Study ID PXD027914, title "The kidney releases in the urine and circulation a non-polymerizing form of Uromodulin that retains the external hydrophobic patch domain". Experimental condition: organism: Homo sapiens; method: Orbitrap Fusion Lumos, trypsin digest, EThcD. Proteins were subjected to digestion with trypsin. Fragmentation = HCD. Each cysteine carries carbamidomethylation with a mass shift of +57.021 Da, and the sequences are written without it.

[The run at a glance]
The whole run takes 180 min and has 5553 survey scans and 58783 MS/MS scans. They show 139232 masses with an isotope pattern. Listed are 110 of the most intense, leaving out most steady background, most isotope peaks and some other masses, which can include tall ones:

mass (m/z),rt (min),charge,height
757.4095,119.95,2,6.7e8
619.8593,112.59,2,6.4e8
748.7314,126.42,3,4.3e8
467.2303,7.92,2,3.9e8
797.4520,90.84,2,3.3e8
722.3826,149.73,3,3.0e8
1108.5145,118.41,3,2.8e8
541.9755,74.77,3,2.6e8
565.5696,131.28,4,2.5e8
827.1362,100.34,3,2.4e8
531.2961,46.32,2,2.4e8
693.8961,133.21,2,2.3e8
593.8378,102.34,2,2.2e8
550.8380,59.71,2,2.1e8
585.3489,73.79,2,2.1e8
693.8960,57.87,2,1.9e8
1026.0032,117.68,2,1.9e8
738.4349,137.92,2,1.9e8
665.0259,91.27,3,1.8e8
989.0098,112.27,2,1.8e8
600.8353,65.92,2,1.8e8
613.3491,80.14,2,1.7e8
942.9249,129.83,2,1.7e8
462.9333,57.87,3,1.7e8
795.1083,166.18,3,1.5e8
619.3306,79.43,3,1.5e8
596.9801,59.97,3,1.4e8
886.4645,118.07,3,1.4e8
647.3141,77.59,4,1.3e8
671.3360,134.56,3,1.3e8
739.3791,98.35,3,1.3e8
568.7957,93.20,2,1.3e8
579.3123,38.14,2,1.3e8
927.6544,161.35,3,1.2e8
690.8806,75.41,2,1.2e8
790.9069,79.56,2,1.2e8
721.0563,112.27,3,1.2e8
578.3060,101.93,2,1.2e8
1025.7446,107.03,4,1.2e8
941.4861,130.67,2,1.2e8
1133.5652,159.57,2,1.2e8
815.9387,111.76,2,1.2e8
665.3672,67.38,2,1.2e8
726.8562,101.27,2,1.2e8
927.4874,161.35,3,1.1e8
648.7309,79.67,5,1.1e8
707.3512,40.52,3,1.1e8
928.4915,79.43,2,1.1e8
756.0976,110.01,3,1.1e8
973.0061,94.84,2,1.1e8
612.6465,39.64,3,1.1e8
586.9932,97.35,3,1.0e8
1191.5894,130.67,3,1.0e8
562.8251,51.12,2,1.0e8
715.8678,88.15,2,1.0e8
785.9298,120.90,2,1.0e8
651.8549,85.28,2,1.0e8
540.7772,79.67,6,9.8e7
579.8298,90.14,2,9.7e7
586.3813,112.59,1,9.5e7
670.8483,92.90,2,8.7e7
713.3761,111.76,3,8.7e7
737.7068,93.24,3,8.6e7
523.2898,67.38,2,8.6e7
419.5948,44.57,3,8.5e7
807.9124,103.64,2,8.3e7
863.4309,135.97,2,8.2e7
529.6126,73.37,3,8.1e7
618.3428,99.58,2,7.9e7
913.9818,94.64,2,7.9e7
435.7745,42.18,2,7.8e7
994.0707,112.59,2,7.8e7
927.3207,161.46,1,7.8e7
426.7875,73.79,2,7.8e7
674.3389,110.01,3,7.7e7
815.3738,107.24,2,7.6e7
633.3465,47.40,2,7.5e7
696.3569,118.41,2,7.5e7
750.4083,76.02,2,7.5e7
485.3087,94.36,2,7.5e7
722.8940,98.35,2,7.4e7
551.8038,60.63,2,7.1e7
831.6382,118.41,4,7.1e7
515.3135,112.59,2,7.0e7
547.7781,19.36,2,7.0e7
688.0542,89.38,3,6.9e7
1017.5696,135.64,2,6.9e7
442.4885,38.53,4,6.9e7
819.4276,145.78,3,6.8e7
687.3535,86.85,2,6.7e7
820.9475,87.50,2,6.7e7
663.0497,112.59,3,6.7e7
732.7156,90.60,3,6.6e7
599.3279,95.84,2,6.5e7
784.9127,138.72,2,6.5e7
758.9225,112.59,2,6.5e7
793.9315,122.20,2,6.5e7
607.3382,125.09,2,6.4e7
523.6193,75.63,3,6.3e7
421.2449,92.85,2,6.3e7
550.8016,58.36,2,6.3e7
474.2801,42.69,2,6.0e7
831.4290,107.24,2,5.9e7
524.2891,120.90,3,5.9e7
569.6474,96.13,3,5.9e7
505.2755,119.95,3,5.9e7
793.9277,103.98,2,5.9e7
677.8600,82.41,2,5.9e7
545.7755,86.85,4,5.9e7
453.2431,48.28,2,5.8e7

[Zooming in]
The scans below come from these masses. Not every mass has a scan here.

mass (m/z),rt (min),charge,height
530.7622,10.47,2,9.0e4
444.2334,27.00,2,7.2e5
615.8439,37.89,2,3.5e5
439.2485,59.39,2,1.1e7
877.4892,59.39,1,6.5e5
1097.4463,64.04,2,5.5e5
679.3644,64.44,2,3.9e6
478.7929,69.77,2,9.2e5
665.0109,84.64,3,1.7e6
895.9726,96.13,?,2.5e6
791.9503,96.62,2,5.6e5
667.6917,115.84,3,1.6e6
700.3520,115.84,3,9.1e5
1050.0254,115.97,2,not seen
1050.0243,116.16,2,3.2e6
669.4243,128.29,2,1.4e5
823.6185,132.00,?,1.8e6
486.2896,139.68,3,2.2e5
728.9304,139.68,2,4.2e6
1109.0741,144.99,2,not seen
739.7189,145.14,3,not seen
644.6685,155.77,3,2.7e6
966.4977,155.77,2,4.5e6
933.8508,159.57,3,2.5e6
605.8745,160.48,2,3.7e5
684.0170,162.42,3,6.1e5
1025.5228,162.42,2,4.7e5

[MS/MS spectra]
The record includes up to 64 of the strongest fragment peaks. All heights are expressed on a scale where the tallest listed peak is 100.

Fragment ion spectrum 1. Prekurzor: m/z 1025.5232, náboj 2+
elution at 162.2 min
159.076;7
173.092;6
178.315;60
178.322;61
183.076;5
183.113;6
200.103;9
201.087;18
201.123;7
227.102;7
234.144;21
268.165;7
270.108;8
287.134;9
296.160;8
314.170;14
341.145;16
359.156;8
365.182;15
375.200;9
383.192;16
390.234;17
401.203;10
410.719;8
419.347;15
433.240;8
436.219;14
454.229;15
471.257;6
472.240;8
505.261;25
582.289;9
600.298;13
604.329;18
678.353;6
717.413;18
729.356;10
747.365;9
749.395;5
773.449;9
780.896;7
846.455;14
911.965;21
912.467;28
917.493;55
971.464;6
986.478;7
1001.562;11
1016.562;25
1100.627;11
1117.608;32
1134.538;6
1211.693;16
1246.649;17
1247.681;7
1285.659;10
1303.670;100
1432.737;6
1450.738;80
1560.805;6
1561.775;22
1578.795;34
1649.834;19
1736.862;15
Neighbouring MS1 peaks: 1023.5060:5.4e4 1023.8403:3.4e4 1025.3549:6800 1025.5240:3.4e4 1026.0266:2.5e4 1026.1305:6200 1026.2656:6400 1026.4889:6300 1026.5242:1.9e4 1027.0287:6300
Matched peaks:
mz,ion
159.076,int. SA
173.092,a2
183.076,b2-H2O
183.113,int. LS-H2O
200.103,int. AQ
201.087,b2
201.123,int. LS
234.144,y2
287.134,int. SAQ
296.160,b3-H2O
314.170,b3
359.156,int. DGVS
383.192,b4-H2O
390.234,y4
401.203,b4
454.229,b5-H2O
472.240,b5
505.261,y5
582.289,b6-H2O
600.298,b6
604.329,y6
717.413,y7
729.356,b7-H2O
747.365,b7
780.896,y15-H2O^2
846.455,y8
917.493,y9
1016.562,y10
1117.608,y11
1246.649,y12
1285.659,y13-H2O
1303.670,y13
1432.737,y14-H2O
1450.738,y14
1561.775,y15-NH3
1578.795,y15
1649.834,y16
1736.862,y17
Rank 1: EALSAQFGETVAELVDGVSK (confidence 99%)

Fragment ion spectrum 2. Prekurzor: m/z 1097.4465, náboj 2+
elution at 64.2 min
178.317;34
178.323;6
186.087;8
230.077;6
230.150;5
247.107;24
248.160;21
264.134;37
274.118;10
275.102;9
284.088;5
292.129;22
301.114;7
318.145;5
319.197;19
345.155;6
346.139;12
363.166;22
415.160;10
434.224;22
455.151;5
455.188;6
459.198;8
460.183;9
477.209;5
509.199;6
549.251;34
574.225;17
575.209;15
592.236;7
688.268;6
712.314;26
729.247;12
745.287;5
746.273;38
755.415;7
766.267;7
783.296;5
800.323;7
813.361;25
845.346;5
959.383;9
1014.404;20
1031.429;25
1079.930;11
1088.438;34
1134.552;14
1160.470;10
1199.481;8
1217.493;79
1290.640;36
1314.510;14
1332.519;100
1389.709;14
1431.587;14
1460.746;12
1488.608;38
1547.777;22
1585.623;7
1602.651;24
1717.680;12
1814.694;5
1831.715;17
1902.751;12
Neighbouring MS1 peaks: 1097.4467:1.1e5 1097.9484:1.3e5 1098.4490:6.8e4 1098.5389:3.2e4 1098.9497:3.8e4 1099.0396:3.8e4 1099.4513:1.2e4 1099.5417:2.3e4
Matched peaks: nothing assigned
Rank 1: none found

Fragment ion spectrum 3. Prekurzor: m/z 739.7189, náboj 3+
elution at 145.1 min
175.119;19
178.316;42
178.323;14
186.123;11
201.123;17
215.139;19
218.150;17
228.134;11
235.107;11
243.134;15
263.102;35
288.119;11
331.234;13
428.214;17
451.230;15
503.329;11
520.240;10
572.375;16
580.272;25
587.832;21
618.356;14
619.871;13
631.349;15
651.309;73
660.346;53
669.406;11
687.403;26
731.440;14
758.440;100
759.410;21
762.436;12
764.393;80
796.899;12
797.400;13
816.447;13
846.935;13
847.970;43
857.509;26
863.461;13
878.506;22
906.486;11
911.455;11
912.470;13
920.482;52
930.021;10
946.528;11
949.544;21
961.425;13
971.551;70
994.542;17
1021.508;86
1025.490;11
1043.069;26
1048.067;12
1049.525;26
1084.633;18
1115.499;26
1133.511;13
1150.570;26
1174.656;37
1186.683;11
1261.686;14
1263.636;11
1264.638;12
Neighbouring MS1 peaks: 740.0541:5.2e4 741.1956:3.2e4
Matched peaks:
mz,ion
201.123,y2-NH3
218.150,y2
235.107,a2
263.102,b2
331.234,y3
428.214,int. ADQL
520.240,b5
572.375,y5
687.403,y6
758.440,y7
857.509,y8
912.470,y19-H2O^2
961.425,b10
971.551,y9
1084.633,y10
1115.499,b12-H2O
1133.511,b12
Rank 1: FDLGSTGGPEATLNVADQLIAK (confidence 99%)
Another precursor seems to contribute: RFAGIDVFDIEVDSESPQAFIDTVKR, charge 4, m/z 739.37; its peaks: y1 175.119, y4 503.329, y5 618.356, b6 660.346, y6 731.440, b7 759.410, y7 878.506, b8 906.486, y8 949.544, b9 1021.508, y10 1174.656, y11 1261.686, b11 1263.636

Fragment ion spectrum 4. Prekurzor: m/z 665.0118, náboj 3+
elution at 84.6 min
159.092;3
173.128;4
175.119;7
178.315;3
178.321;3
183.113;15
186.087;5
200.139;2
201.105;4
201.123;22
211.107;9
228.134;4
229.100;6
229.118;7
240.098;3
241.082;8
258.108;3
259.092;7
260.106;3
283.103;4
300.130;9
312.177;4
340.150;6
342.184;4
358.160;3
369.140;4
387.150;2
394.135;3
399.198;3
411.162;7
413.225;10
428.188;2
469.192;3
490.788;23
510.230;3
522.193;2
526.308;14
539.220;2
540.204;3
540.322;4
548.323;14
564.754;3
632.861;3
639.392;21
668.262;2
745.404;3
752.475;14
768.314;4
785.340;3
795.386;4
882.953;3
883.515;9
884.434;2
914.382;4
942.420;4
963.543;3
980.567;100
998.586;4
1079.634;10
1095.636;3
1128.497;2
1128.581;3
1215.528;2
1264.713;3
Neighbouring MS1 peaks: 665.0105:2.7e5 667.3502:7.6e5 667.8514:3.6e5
Matched peaks:
mz,ion
175.119,y1
186.087,int. GQ
200.139,int. QV-CO
201.105,int. PM-CO
201.123,a2
211.107,b2-H2O
228.134,int. QV
229.100,int. PM
229.118,b2
240.098,int. EQ-H2O
241.082,int. EE-H2O
258.108,int. EQ
259.092,int. EE
300.130,int. QNG
312.177,y2
340.150,b3-H2O
342.184,int. PMI
358.160,b3
369.140,int. EEQ-H2O
387.150,int. EEQ
399.198,int. NGQV
413.225,y3
428.188,int. QNGQ
469.192,b4-H2O
490.788,y8^2
526.308,y4
540.322,y9^2
632.861,y11^2
639.392,y5
745.404,y13-NH3^2
752.475,y6
768.314,b7-H2O
882.953,y15^2
883.515,y7
914.382,b8
963.543,y8-NH3
980.567,y8
1079.634,y9
1264.713,y11
Rank 1: EVEEQNGQVPMILLTHR (confidence 99%)

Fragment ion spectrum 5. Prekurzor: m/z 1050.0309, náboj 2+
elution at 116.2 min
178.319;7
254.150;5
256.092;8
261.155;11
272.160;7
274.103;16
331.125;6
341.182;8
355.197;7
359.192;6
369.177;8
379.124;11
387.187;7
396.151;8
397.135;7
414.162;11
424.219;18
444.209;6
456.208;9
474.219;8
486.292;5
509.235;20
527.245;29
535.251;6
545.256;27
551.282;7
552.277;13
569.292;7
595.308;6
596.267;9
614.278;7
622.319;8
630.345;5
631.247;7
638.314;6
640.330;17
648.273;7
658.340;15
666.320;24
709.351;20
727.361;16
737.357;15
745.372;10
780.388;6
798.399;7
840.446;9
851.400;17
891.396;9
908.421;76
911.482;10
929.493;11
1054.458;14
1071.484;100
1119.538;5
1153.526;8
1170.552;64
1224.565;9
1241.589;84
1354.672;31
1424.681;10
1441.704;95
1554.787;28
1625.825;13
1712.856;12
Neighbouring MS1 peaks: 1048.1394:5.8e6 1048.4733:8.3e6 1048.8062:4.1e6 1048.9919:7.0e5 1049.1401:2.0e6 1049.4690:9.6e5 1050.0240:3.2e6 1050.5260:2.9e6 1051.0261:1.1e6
Matched peaks:
mz,ion
254.150,int. LSA-H2O
256.092,b3-H2O
261.155,y2
272.160,int. LSA
274.103,b3
359.192,a4
369.177,b4-H2O
387.187,b4
424.219,y3
456.208,b5-H2O
474.219,b5
527.245,b6-H2O
535.251,y4-NH3
545.256,b6
552.277,y4
630.345,a7
640.330,b7-H2O
658.340,b7
666.320,y5
727.361,b8-H2O
737.357,y6
745.372,b8
840.446,b9-H2O
851.400,y7
891.396,y8-NH3
908.421,y8
911.482,b10-H2O
929.493,b10
1054.458,y9-NH3
1071.484,y9
1153.526,y10-NH3
1170.552,y10
1224.565,y11-NH3
1241.589,y11
1354.672,y12
1424.681,y13-NH3
1441.704,y13
1554.787,y14
1625.825,y15
1712.856,y16
Rank 1: GDTLSAISLAVYGNANQYNK (confidence 90%)

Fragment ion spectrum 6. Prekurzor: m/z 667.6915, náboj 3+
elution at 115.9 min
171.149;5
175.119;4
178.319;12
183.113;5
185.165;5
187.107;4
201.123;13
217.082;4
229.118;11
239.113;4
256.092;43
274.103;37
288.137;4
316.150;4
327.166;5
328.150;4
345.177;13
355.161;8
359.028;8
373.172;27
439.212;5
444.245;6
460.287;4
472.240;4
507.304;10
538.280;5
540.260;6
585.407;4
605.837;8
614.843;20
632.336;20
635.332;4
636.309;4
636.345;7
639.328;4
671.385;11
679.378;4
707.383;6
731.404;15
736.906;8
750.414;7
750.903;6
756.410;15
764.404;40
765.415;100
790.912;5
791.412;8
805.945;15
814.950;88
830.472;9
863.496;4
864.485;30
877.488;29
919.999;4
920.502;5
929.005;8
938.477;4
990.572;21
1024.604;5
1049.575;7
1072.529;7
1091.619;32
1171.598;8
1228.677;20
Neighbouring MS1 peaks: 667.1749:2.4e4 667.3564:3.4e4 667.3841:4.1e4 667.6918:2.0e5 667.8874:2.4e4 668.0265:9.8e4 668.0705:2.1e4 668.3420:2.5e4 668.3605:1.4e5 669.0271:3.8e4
Matched peaks:
mz,ion
201.123,int. EV-CO
217.082,int. SE
229.118,int. EV
239.113,int. HT
256.092,b3-H2O
274.103,b3
288.137,int. VGM
316.150,int. SEV
345.177,a4
355.161,b4-H2O
373.172,b4
439.212,int. GMIH
444.245,a5
472.240,b5
507.304,y4
605.837,y11-H2O^2
614.843,y11^2
636.345,y5
671.385,y12^2
707.383,y6
736.906,y13^2
756.410,y14-H2O^2
764.404,y7
765.415,y14^2
805.945,y15-H2O^2
814.950,y15^2
864.485,y16^2
877.488,y8
919.999,y17-H2O^2
920.502,y17-H2O^2 M+1
929.005,y17^2
990.572,y9
1091.619,y10
1228.677,y11
Rank 1: GSEVVGMIHTLLGAEGFRK (confidence 50%) or GSEVVGMLHTLLGAEGFRK (confidence 50%)
The I/L forms fit the peaks equally well.

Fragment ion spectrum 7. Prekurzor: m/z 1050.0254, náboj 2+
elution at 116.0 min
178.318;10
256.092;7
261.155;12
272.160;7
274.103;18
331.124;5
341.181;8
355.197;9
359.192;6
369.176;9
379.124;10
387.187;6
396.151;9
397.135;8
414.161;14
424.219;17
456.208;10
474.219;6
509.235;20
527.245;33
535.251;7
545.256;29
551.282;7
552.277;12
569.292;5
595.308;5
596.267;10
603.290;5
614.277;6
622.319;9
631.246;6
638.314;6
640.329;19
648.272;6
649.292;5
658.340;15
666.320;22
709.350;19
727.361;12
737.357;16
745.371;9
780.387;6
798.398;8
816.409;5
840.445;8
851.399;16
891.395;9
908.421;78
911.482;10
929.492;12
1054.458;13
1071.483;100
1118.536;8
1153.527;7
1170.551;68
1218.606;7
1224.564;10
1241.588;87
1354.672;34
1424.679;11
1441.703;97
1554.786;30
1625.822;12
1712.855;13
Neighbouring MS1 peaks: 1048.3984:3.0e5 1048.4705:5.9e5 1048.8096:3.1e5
The same precursor as scan 5 and at about the same time. Shared peaks include scan 5's y9, y10, y11, y12, y13, y14, y15 and y16.
Matched peaks:
mz,ion
256.092,b3-H2O
261.155,y2
272.160,int. LSA
274.103,b3
359.192,a4
369.176,b4-H2O
387.187,b4
424.219,y3
456.208,b5-H2O
474.219,b5
527.245,b6-H2O
535.251,y4-NH3
545.256,b6
552.277,y4
640.329,b7-H2O
649.292,y5-NH3
658.340,b7
666.320,y5
727.361,b8-H2O
737.357,y6
745.371,b8
840.445,b9-H2O
851.399,y7
891.395,y8-NH3
908.421,y8
911.482,b10-H2O
929.492,b10
1054.458,y9-NH3
1071.483,y9
1153.527,y10-NH3
1170.551,y10
1224.564,y11-NH3
1241.588,y11
1354.672,y12
1424.679,y13-NH3
1441.703,y13
1554.786,y14
1625.822,y15
1712.855,y16
Rank 1: GDTLSAISLAVYGNANQYNK (confidence 99%)

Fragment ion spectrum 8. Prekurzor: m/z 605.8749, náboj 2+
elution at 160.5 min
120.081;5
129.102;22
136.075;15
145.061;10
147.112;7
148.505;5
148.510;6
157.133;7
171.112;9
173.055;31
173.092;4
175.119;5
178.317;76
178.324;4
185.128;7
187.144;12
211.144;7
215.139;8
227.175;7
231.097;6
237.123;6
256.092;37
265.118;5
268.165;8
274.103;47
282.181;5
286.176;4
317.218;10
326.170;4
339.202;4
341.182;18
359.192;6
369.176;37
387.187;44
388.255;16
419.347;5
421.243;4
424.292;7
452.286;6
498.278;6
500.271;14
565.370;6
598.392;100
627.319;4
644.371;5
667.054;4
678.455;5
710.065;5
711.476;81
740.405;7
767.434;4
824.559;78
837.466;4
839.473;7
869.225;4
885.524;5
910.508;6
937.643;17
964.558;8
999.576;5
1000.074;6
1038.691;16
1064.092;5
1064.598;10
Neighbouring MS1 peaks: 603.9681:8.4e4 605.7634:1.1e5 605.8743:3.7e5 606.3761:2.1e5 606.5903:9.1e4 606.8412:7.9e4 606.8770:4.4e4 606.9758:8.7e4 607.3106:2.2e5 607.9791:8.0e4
Matched peaks: nothing assigned
Rank 1: not identified

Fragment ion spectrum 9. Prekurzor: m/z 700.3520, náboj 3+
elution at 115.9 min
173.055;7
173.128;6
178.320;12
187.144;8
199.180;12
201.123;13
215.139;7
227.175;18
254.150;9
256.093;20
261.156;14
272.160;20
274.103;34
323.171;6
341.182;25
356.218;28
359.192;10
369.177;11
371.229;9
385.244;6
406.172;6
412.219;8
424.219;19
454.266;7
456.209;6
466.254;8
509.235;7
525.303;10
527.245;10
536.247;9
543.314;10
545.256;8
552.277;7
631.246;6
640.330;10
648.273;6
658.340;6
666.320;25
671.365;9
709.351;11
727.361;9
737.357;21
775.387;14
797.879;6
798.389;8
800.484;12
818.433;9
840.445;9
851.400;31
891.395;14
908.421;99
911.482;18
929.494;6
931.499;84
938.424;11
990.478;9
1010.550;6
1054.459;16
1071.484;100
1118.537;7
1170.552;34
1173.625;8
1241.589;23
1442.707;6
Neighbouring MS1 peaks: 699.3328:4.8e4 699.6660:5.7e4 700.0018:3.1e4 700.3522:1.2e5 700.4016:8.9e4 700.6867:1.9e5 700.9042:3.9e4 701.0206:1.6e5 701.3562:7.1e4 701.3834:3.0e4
The same neutral mass as scan 7, in a different charge state and at about the same time. Recurring here: scan 7's y4, y5, y6, y7, y8, y9, y10 and y11.
Matched peaks:
mz,ion
173.055,b2
173.128,int. LS-CO
187.144,int. TL-CO
201.123,int. LS
215.139,int. TL
254.150,int. LSA-H2O
256.093,b3-H2O
261.156,y2
272.160,int. LSA
274.103,b3
359.192,int. SAIS
371.229,int. SLAV
385.244,int. LSAI
406.172,int. NQY
424.219,y3
456.209,b5-H2O
527.245,b6-H2O
536.247,y9^2
545.256,b6
552.277,y4
640.330,b7-H2O
658.340,b7
666.320,y5
727.361,b8-H2O
737.357,y6
840.445,b9-H2O
851.400,y7
891.395,y8-NH3
908.421,y8
911.482,b10-H2O
929.494,b10
1010.550,b11-H2O
1054.459,y9-NH3
1071.484,y9
1170.552,y10
1241.589,y11
Rank 1: GDTLSAISLAVYGNANQYNK (confidence 99%)

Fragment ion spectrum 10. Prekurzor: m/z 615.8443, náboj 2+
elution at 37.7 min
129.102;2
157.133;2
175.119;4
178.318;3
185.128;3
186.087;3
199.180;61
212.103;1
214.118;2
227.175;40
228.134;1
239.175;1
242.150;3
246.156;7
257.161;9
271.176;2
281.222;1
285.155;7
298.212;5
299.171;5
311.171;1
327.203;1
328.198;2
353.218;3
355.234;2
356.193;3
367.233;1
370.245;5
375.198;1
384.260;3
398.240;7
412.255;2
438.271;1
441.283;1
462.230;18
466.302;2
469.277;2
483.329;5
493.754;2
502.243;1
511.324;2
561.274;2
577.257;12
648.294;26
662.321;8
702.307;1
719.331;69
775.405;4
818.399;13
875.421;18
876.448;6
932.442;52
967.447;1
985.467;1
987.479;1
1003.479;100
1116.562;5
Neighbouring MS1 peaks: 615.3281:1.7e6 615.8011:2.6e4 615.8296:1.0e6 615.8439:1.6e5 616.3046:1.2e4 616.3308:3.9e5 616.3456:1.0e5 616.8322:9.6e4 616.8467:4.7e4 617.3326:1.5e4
Matched peaks:
mz,ion
175.119,y1
199.180,a2
227.175,b2
355.234,b3
438.271,b4-H2O
493.754,y9-H2O^2
561.274,y5
662.321,y6
775.405,y7
876.448,y8
987.479,y9-NH3
Rank 1: LLQTITSNANR (confidence 98%)
Another precursor seems to contribute: LLAGGVAADSEAR, charge 2, m/z 615.33; its peaks: y2 246.156, b3 298.212, y3 375.198, b5 412.255, y4 462.230, b6 511.324, y5 577.257, y6 648.294, y7 719.331, y8 818.399, y9 875.421, y10 932.442, y11 1003.479, y12 1116.562

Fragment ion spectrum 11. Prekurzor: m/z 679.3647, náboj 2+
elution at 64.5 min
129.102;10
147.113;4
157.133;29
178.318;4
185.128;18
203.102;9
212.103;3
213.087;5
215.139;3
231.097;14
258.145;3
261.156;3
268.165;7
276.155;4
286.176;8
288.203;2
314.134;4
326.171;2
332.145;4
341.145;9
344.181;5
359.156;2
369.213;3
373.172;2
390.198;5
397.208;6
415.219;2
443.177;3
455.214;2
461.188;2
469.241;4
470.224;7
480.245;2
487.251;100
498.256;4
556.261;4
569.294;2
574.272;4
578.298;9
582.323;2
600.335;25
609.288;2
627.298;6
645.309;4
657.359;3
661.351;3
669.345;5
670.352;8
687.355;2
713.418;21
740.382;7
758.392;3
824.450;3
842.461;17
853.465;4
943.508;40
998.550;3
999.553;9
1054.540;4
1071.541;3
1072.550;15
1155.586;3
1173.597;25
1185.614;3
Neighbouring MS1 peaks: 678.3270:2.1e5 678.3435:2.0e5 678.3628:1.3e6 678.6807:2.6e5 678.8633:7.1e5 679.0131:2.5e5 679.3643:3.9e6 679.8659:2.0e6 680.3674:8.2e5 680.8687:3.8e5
Matched peaks:
mz,ion
129.102,y1-H2O
147.113,y1
157.133,a2
185.128,b2
203.102,int. TE-CO
212.103,int. PN
213.087,int. TE-H2O
215.139,int. LT
231.097,int. TE
258.145,y2-H2O
268.165,b3-H2O
276.155,y2
286.176,b3
314.134,int. TET-H2O
326.171,int. LTE-H2O
332.145,int. TET
341.145,int. PNE
344.181,int. LTE
373.172,y3-NH3
390.198,y3
397.208,b4-H2O
415.219,b4
461.188,int. TETE
469.241,y4-H2O
470.224,y4-NH3
487.251,y4
498.256,b5-H2O
578.298,y10-H2O^2
582.323,y5-H2O
600.335,y5
627.298,b6-H2O
645.309,b6
670.352,p-H2O^2
713.418,y6
740.382,b7-H2O
758.392,b7
824.450,y7-H2O
842.461,y7
853.465,b8-H2O
943.508,y8
1054.540,y9-H2O
1072.550,y9
1155.586,y10-H2O
1173.597,y10
Rank 1: ALTETELLPNEK (confidence 99%)

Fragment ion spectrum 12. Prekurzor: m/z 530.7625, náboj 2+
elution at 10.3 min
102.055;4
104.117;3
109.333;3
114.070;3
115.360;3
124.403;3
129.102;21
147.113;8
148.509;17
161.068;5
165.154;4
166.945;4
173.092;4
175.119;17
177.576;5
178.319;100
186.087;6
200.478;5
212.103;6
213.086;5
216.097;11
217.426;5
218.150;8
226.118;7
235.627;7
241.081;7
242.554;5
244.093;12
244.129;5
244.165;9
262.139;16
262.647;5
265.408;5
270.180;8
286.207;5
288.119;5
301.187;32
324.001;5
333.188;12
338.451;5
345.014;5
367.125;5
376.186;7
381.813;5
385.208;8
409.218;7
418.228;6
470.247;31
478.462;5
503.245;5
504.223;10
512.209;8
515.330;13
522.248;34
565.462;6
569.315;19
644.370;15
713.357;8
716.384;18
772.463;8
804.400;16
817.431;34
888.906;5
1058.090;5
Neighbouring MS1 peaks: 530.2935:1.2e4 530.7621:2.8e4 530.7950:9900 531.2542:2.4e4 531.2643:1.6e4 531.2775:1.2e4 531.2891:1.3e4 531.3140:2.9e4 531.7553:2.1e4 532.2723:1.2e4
Matched peaks:
mz,ion
102.055,immonium E
175.119,y1
216.097,a2
235.627,y4^2
244.093,b2
333.188,y3
409.218,y7^2
470.247,y4
522.248,p-NH3^2
569.315,y5
716.384,y6
817.431,y7
Rank 1: NETFVHASR (confidence 99%)
Another precursor seems to contribute: TADKEAIVGR, charge 2, m/z 530.29; its peaks: b2 173.092, b3 288.119, y5 515.330, y6 644.370, y7 772.463

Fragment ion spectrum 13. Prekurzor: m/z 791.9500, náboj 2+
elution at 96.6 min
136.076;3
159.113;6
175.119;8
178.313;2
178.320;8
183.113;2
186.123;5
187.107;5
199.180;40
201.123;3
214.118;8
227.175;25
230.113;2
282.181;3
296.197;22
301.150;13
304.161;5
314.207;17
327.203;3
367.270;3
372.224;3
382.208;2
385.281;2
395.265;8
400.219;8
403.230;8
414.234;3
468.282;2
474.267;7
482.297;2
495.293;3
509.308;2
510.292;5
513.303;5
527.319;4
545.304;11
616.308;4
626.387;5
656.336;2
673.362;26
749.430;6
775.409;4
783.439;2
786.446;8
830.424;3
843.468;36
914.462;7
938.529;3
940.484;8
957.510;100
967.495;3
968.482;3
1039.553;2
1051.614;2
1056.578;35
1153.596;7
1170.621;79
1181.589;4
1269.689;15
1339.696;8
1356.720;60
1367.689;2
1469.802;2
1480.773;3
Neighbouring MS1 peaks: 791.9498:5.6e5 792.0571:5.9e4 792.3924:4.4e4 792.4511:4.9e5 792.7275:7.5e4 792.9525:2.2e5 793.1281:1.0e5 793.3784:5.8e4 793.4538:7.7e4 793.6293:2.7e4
Matched peaks:
mz,ion
159.113,int. SV-CO
175.119,y1
183.113,int. IS-H2O
186.123,int. VN-CO
187.107,int. SV
199.180,a2
201.123,int. IS
214.118,int. VN
227.175,b2
296.197,b3-H2O
301.150,int. SVN
304.161,y2
314.207,b3
395.265,b4-H2O
400.219,int. SVNV
403.230,y3
414.234,int. ISVN
474.267,y4
509.308,b5-H2O
510.292,b5-NH3
527.319,b5
545.304,y5
626.387,b6
656.336,y6-NH3
673.362,y6
783.439,p-NH3^2
786.446,y7
843.468,y8
940.484,y9-NH3
957.510,y9
1039.553,y10-NH3
1056.578,y10
1153.596,y11-NH3
1170.621,y11
1269.689,y12
1339.696,y13-NH3
1356.720,y13
1469.802,y14
Rank 1: IISVNVNGIQAAVER (confidence 99%)

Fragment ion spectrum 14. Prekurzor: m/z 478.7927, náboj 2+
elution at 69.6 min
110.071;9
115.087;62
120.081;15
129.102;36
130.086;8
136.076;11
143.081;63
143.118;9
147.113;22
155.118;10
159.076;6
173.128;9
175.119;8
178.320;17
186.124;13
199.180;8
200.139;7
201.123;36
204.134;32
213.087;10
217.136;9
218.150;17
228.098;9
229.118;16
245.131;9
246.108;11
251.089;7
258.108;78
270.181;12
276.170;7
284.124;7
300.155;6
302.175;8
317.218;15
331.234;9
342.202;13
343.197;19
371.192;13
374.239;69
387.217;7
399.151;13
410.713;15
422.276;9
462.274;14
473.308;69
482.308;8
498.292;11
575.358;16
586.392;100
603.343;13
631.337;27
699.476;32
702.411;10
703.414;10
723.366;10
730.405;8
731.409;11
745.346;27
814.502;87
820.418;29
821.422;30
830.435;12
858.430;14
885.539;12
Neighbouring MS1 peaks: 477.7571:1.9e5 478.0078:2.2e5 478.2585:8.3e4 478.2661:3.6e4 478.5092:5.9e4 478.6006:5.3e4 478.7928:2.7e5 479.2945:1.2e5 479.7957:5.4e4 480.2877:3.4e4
Matched peaks:
mz,ion
115.087,a2
129.102,y1-H2O
130.086,y1-NH3
143.081,b2
147.113,y1
186.124,y2-H2O
201.123,int. DI-CO
204.134,y2
229.118,int. DI
258.108,b3
270.181,int. LVG
300.155,int. ADI
317.218,y3
342.202,int. DIL
343.197,a4
371.192,b4
374.239,y4
473.308,y5
586.392,y6
699.476,y7
814.502,y8
885.539,y9
Rank 1: AADILVGLGK (confidence 99%)
Another precursor seems to contribute: VMRPFVTGSIPDADFKK, charge 4, m/z 477.76; its peaks: b3 387.217, y3 422.276, b5 631.337, y6 723.366, b6 730.405, y7 820.418

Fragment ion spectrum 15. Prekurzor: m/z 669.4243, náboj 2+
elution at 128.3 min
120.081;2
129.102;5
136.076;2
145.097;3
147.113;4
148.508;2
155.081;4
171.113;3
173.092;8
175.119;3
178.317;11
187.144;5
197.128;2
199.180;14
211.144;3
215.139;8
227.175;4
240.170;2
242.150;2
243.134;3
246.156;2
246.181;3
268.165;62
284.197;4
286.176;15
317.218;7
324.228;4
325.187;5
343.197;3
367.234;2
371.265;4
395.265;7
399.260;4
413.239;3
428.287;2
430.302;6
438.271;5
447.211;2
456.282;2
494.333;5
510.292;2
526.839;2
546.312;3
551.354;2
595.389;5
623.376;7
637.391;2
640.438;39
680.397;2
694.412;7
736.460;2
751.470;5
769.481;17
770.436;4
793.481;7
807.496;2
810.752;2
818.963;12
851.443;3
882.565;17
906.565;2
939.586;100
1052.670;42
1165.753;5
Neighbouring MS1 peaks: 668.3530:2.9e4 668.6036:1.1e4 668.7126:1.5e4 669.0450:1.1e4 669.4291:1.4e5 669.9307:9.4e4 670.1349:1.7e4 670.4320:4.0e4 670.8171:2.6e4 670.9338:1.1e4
Matched peaks:
mz,ion
129.102,y1-H2O
145.097,a2
147.113,y1
155.081,b2-H2O
171.113,int. IG
173.092,b2
187.144,int. TI-CO
197.128,int. TI-H2O
199.180,int. II-CO
211.144,int. PL
215.139,int. TI
227.175,int. II
243.134,int. IE
246.181,y2
268.165,b3-H2O
284.197,int. IIG
286.176,b3
317.218,y3
324.228,int. PLL
371.265,a4
395.265,int. PLLA
399.260,b4
413.239,int. IGIE
428.287,a5
430.302,y4
438.271,b5-H2O
456.282,b5
494.333,int. PLLAV
526.839,y10^2
551.354,b6-H2O
640.438,y6
680.397,b7-H2O
751.470,y7-H2O
769.481,y7
882.565,y8
939.586,y9
1052.670,y10
1165.753,y11
Rank 1: ATIIGIEPLLAVK (confidence 99%)

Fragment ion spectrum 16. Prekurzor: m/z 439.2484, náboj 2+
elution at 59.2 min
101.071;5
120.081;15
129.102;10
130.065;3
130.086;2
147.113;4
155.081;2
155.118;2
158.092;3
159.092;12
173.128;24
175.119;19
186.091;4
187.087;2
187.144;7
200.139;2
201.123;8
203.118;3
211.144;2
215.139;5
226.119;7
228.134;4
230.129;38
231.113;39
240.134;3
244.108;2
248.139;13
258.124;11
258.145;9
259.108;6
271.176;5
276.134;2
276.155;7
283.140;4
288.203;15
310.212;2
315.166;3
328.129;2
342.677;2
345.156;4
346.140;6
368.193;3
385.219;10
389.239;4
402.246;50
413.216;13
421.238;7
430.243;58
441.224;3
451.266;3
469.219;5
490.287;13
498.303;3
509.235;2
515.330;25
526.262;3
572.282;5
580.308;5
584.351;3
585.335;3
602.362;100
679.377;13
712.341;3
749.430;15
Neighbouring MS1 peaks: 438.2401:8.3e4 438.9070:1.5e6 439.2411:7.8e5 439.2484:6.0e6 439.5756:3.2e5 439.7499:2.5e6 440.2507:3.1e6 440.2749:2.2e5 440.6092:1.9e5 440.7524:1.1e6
Matched peaks:
mz,ion
101.071,a1
120.081,immonium F
158.092,y1-NH3
173.128,int. SL-CO
175.119,y1
200.139,int. LN-CO
201.123,int. SL
228.134,int. LN
248.139,a2
258.124,b2-H2O
259.108,b2-NH3
271.176,y2-NH3
276.134,b2
288.203,y2
315.166,int. SLN
345.156,b3-H2O
346.140,b3-NH3
385.219,y3-NH3
402.246,y3
430.243,p-H2O^2
498.303,y4-NH3
515.330,y4
572.282,b5-H2O
584.351,y5-H2O
585.335,y5-NH3
602.362,y5
749.430,y6
Rank 1: QFSLNLR (confidence 99%)

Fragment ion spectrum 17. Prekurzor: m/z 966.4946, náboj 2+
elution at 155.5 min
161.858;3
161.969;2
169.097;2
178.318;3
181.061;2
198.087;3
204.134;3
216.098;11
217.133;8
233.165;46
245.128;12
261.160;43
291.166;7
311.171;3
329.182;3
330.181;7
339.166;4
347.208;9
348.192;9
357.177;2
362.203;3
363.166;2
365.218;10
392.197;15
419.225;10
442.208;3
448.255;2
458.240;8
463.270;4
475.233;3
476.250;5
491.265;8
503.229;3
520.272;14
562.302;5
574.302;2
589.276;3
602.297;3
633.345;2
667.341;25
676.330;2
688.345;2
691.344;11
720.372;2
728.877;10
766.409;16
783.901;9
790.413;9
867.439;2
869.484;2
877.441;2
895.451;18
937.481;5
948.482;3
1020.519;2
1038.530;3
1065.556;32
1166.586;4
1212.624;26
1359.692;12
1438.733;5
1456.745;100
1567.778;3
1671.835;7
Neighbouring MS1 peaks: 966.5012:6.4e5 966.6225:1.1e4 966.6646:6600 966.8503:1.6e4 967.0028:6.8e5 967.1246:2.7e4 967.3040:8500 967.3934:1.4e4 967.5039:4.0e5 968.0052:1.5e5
Matched peaks:
mz,ion
198.087,int. SQ-H2O
204.134,y2
216.098,int. SQ
217.133,int. PF-CO
233.165,a2
245.128,int. PF
261.160,b2
291.166,y3
311.171,int. LSQ-H2O
329.182,int. LSQ
330.181,b3-H2O
348.192,b3
362.203,y4
392.197,int. PFF
419.225,y5
448.255,a4
458.240,b4-H2O
475.233,y10-NH3^2
476.250,b4
491.265,int. PFFV
520.272,y6
562.302,int. PFFVA
667.341,y7
691.344,int. PFFVAE
720.372,b6
728.877,y14^2
766.409,y8
783.901,y15-H2O^2
867.439,b7
877.441,y9-H2O
895.451,y9
1020.519,b9-NH3
1065.556,y11
1166.586,b10
1212.624,y12
1359.692,y13
1438.733,y14-H2O
1456.745,y14
1567.778,y15-NH3
1671.835,y16
Rank 1: FLSQPFFVAEVFTGASGK (confidence 90%)

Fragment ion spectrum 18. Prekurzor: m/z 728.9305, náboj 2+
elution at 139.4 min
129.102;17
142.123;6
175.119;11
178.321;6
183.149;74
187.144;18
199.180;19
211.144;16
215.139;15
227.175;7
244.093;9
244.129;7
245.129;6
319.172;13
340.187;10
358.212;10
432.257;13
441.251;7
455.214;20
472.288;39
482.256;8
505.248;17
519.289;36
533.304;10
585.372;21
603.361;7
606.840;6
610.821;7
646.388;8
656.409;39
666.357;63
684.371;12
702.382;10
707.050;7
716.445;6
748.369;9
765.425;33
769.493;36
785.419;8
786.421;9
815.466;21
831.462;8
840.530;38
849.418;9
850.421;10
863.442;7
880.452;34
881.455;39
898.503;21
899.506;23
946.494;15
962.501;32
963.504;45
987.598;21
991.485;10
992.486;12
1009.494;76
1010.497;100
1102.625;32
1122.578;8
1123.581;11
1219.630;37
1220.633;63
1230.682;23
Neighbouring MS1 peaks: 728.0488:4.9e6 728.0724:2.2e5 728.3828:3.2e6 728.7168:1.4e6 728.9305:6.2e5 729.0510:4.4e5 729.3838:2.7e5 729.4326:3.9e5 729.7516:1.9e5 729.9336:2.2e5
Matched peaks:
mz,ion
175.119,y1
199.180,a2
227.175,b2
358.212,y3-NH3
472.288,y4
585.372,y5
606.840,y11-H2O^2
656.409,y6
769.493,y7
840.530,y8
987.598,y9
1102.625,y10
1230.682,y11
Rank 1: LIQDFALALPSLR (confidence 99%)
Another precursor seems to contribute: LPGVVHIPLAELDGQLASLSR, charge 3, m/z 729.08; its peaks: b2 211.144, y5 533.304, b6 603.361, y6 646.388, b7 716.445, y9 946.494

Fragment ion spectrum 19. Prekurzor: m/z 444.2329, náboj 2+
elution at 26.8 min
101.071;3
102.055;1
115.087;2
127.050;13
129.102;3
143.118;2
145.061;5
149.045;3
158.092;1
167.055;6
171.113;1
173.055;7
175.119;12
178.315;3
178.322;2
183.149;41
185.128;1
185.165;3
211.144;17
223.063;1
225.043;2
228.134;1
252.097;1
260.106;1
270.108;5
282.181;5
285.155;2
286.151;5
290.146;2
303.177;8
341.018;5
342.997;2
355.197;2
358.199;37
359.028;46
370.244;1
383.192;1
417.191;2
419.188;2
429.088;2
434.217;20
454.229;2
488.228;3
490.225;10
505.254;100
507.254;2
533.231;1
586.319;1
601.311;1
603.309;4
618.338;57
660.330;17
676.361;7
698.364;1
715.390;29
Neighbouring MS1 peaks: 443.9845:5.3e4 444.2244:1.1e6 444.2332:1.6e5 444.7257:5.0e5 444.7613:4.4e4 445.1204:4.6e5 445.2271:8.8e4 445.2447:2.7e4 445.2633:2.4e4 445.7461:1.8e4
Matched peaks:
mz,ion
102.055,immonium E
158.092,y1-NH3
175.119,y1
228.134,b3
285.155,b4
290.146,y2
419.188,y3
490.225,y4
603.309,y5
660.330,y6
Rank 1: GGLGLAEDR (confidence 90%)
Another precursor seems to contribute: GDPLAMQR, charge 2, m/z 444.22; its peaks: b2 173.055, b3 270.108, y2 303.177, b4 383.192, y3 434.217, b5 454.229, y4 505.254, y5 618.338, y6 715.390

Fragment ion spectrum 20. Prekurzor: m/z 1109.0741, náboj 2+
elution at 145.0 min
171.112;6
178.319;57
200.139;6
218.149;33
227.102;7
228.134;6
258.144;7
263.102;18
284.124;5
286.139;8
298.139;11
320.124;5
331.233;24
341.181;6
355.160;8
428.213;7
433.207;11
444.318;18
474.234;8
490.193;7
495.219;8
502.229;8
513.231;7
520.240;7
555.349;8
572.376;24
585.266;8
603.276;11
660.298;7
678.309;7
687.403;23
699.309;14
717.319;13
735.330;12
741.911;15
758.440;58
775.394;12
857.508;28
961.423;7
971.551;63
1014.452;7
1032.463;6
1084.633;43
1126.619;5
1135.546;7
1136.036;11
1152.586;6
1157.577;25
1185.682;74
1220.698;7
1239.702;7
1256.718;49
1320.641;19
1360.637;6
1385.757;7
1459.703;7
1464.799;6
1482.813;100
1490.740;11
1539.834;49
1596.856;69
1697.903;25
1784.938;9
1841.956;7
Same neutral mass as scan 3, at another charge and at about the same time. Recurring here: scan 3's y2, y3, y5, y6, y7, y8, y9 and y10.
Matched peaks:
mz,ion
171.112,int. LG
200.139,y2-H2O
218.149,y2
227.102,int. PE
228.134,int. LN
258.144,int. LGS
263.102,b2
284.124,int. GPE
286.139,int. DLG
298.139,int. PEA
331.233,y3
355.160,int. GPEA
428.213,int. ADQL
433.207,b4
444.318,y4
502.229,b5-H2O
520.240,b5
555.349,y5-NH3
572.376,y5
603.276,b6-H2O
660.298,b7-H2O
678.309,b7
687.403,y6
717.319,b8-H2O
735.330,b8
741.911,y14^2
758.440,y7
857.508,y8
961.423,b10
971.551,y9
1014.452,b11-H2O
1032.463,b11
1084.633,y10
1185.682,y11
1239.702,y12-NH3
1256.718,y12
1360.637,b14
1385.757,y13
1459.703,b15
1464.799,y14-H2O
1482.813,y14
1539.834,y15
1596.856,y16
1697.903,y17
1784.938,y18
1841.956,y19
Rank 1: FDLGSTGGPEATLNVADQLIAK (confidence 99%)

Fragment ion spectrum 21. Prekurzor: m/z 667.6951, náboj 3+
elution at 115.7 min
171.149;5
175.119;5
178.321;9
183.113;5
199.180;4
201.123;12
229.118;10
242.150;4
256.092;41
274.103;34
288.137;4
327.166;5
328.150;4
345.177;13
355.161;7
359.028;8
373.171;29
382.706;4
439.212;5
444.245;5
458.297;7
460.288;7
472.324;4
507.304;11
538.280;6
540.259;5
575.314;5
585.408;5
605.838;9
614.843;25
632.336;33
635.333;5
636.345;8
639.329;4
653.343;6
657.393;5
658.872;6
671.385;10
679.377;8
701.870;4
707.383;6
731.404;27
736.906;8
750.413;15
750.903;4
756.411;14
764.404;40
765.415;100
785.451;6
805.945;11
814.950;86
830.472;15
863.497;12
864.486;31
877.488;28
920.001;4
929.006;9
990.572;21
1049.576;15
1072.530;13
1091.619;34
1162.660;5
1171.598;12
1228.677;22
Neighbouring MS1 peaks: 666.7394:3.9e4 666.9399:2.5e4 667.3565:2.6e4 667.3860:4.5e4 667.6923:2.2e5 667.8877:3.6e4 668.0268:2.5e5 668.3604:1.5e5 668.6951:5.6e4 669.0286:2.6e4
Matched peaks:
mz,ion
201.123,int. EV-CO
229.118,int. EV
242.150,int. LGA
256.092,b3-H2O
274.103,b3
288.137,int. VGM
345.177,a4
355.161,b4-H2O
373.171,b4
382.706,y7^2
439.212,int. GMIH
507.304,y4
605.838,y11-H2O^2
614.843,y11^2
636.345,y5
671.385,y12^2
707.383,y6
736.906,y13^2
756.411,y14-H2O^2
764.404,y7
765.415,y14^2
805.945,y15-H2O^2
814.950,y15^2
864.486,y16^2
877.488,y8
920.001,y17-H2O^2
929.006,y17^2
990.572,y9
1091.619,y10
1228.677,y11
Rank 1: GSEVVGMIHTLLGAEGFRK (confidence 45%) or GSEVVGMLHTLLGAEGFRK (confidence 45%)
The I/L forms fit the peaks equally well.

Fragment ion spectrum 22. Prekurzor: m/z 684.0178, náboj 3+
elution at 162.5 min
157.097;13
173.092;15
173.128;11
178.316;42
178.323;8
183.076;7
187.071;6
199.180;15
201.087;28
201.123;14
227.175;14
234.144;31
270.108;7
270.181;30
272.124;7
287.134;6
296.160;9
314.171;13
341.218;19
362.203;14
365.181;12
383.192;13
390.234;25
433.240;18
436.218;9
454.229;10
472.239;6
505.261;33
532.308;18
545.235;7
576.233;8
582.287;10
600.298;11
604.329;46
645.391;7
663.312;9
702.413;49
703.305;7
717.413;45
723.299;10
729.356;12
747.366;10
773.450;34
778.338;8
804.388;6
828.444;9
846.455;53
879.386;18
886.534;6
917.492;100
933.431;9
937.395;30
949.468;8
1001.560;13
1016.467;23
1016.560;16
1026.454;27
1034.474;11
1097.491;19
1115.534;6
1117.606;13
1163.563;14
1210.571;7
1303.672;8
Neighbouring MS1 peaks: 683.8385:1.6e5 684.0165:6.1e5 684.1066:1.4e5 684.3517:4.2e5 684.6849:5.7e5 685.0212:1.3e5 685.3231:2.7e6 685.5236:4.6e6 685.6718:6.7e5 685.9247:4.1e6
Same neutral mass as scan 1, in a different charge state and at about the same time. Recurring here: scan 1's y5, y6, y7, y8, y9, y10, y11 and y13.
Matched peaks:
mz,ion
157.097,int. GV
173.092,a2
173.128,int. LS-CO
183.076,b2-H2O
187.071,int. GE
201.087,b2
201.123,int. LS
234.144,y2
272.124,int. VDG
287.134,int. SAQ
296.160,b3-H2O
314.171,b3
383.192,b4-H2O
390.234,y4
454.229,b5-H2O
472.239,b5
505.261,y5
582.287,b6-H2O
600.298,b6
604.329,y6
717.413,y7
729.356,b7-H2O
747.366,b7
804.388,b8
828.444,y8-H2O
846.455,y8
917.492,y9
933.431,b9
1016.467,b10-H2O
1016.560,y10
1034.474,b10
1115.534,b11-H2O
1117.606,y11
1303.672,y13
Rank 1: EALSAQFGETVAELVDGVSK (confidence 99%)

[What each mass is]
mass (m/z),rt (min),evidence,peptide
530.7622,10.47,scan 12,NETFVHASR
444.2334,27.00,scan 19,GGLGLAEDR
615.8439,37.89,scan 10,LLQTITSNANR
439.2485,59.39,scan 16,QFSLNLR
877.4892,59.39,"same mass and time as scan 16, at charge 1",QFSLNLR
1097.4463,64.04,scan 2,unknown
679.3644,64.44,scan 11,ALTETELLPNEK
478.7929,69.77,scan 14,AADILVGLGK
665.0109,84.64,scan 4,EVEEQNGQVPMILLTHR
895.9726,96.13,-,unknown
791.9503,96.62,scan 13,IISVNVNGIQAAVER
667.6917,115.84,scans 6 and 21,GSEVVGMIHTLLGAEGFRK (I or L uncertain)
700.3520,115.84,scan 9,GDTLSAISLAVYGNANQYNK
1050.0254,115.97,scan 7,GDTLSAISLAVYGNANQYNK
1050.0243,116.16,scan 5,GDTLSAISLAVYGNANQYNK
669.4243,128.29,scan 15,ATIIGIEPLLAVK
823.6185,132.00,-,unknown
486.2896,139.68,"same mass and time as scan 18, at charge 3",LIQDFALALPSLR
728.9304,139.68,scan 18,LIQDFALALPSLR
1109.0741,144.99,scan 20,FDLGSTGGPEATLNVADQLIAK
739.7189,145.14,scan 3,FDLGSTGGPEATLNVADQLIAK
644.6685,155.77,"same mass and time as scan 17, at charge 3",FLSQPFFVAEVFTGASGK
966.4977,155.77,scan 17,FLSQPFFVAEVFTGASGK
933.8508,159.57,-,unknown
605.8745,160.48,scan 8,unknown
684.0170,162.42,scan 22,EALSAQFGETVAELVDGVSK
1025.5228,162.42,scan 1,EALSAQFGETVAELVDGVSK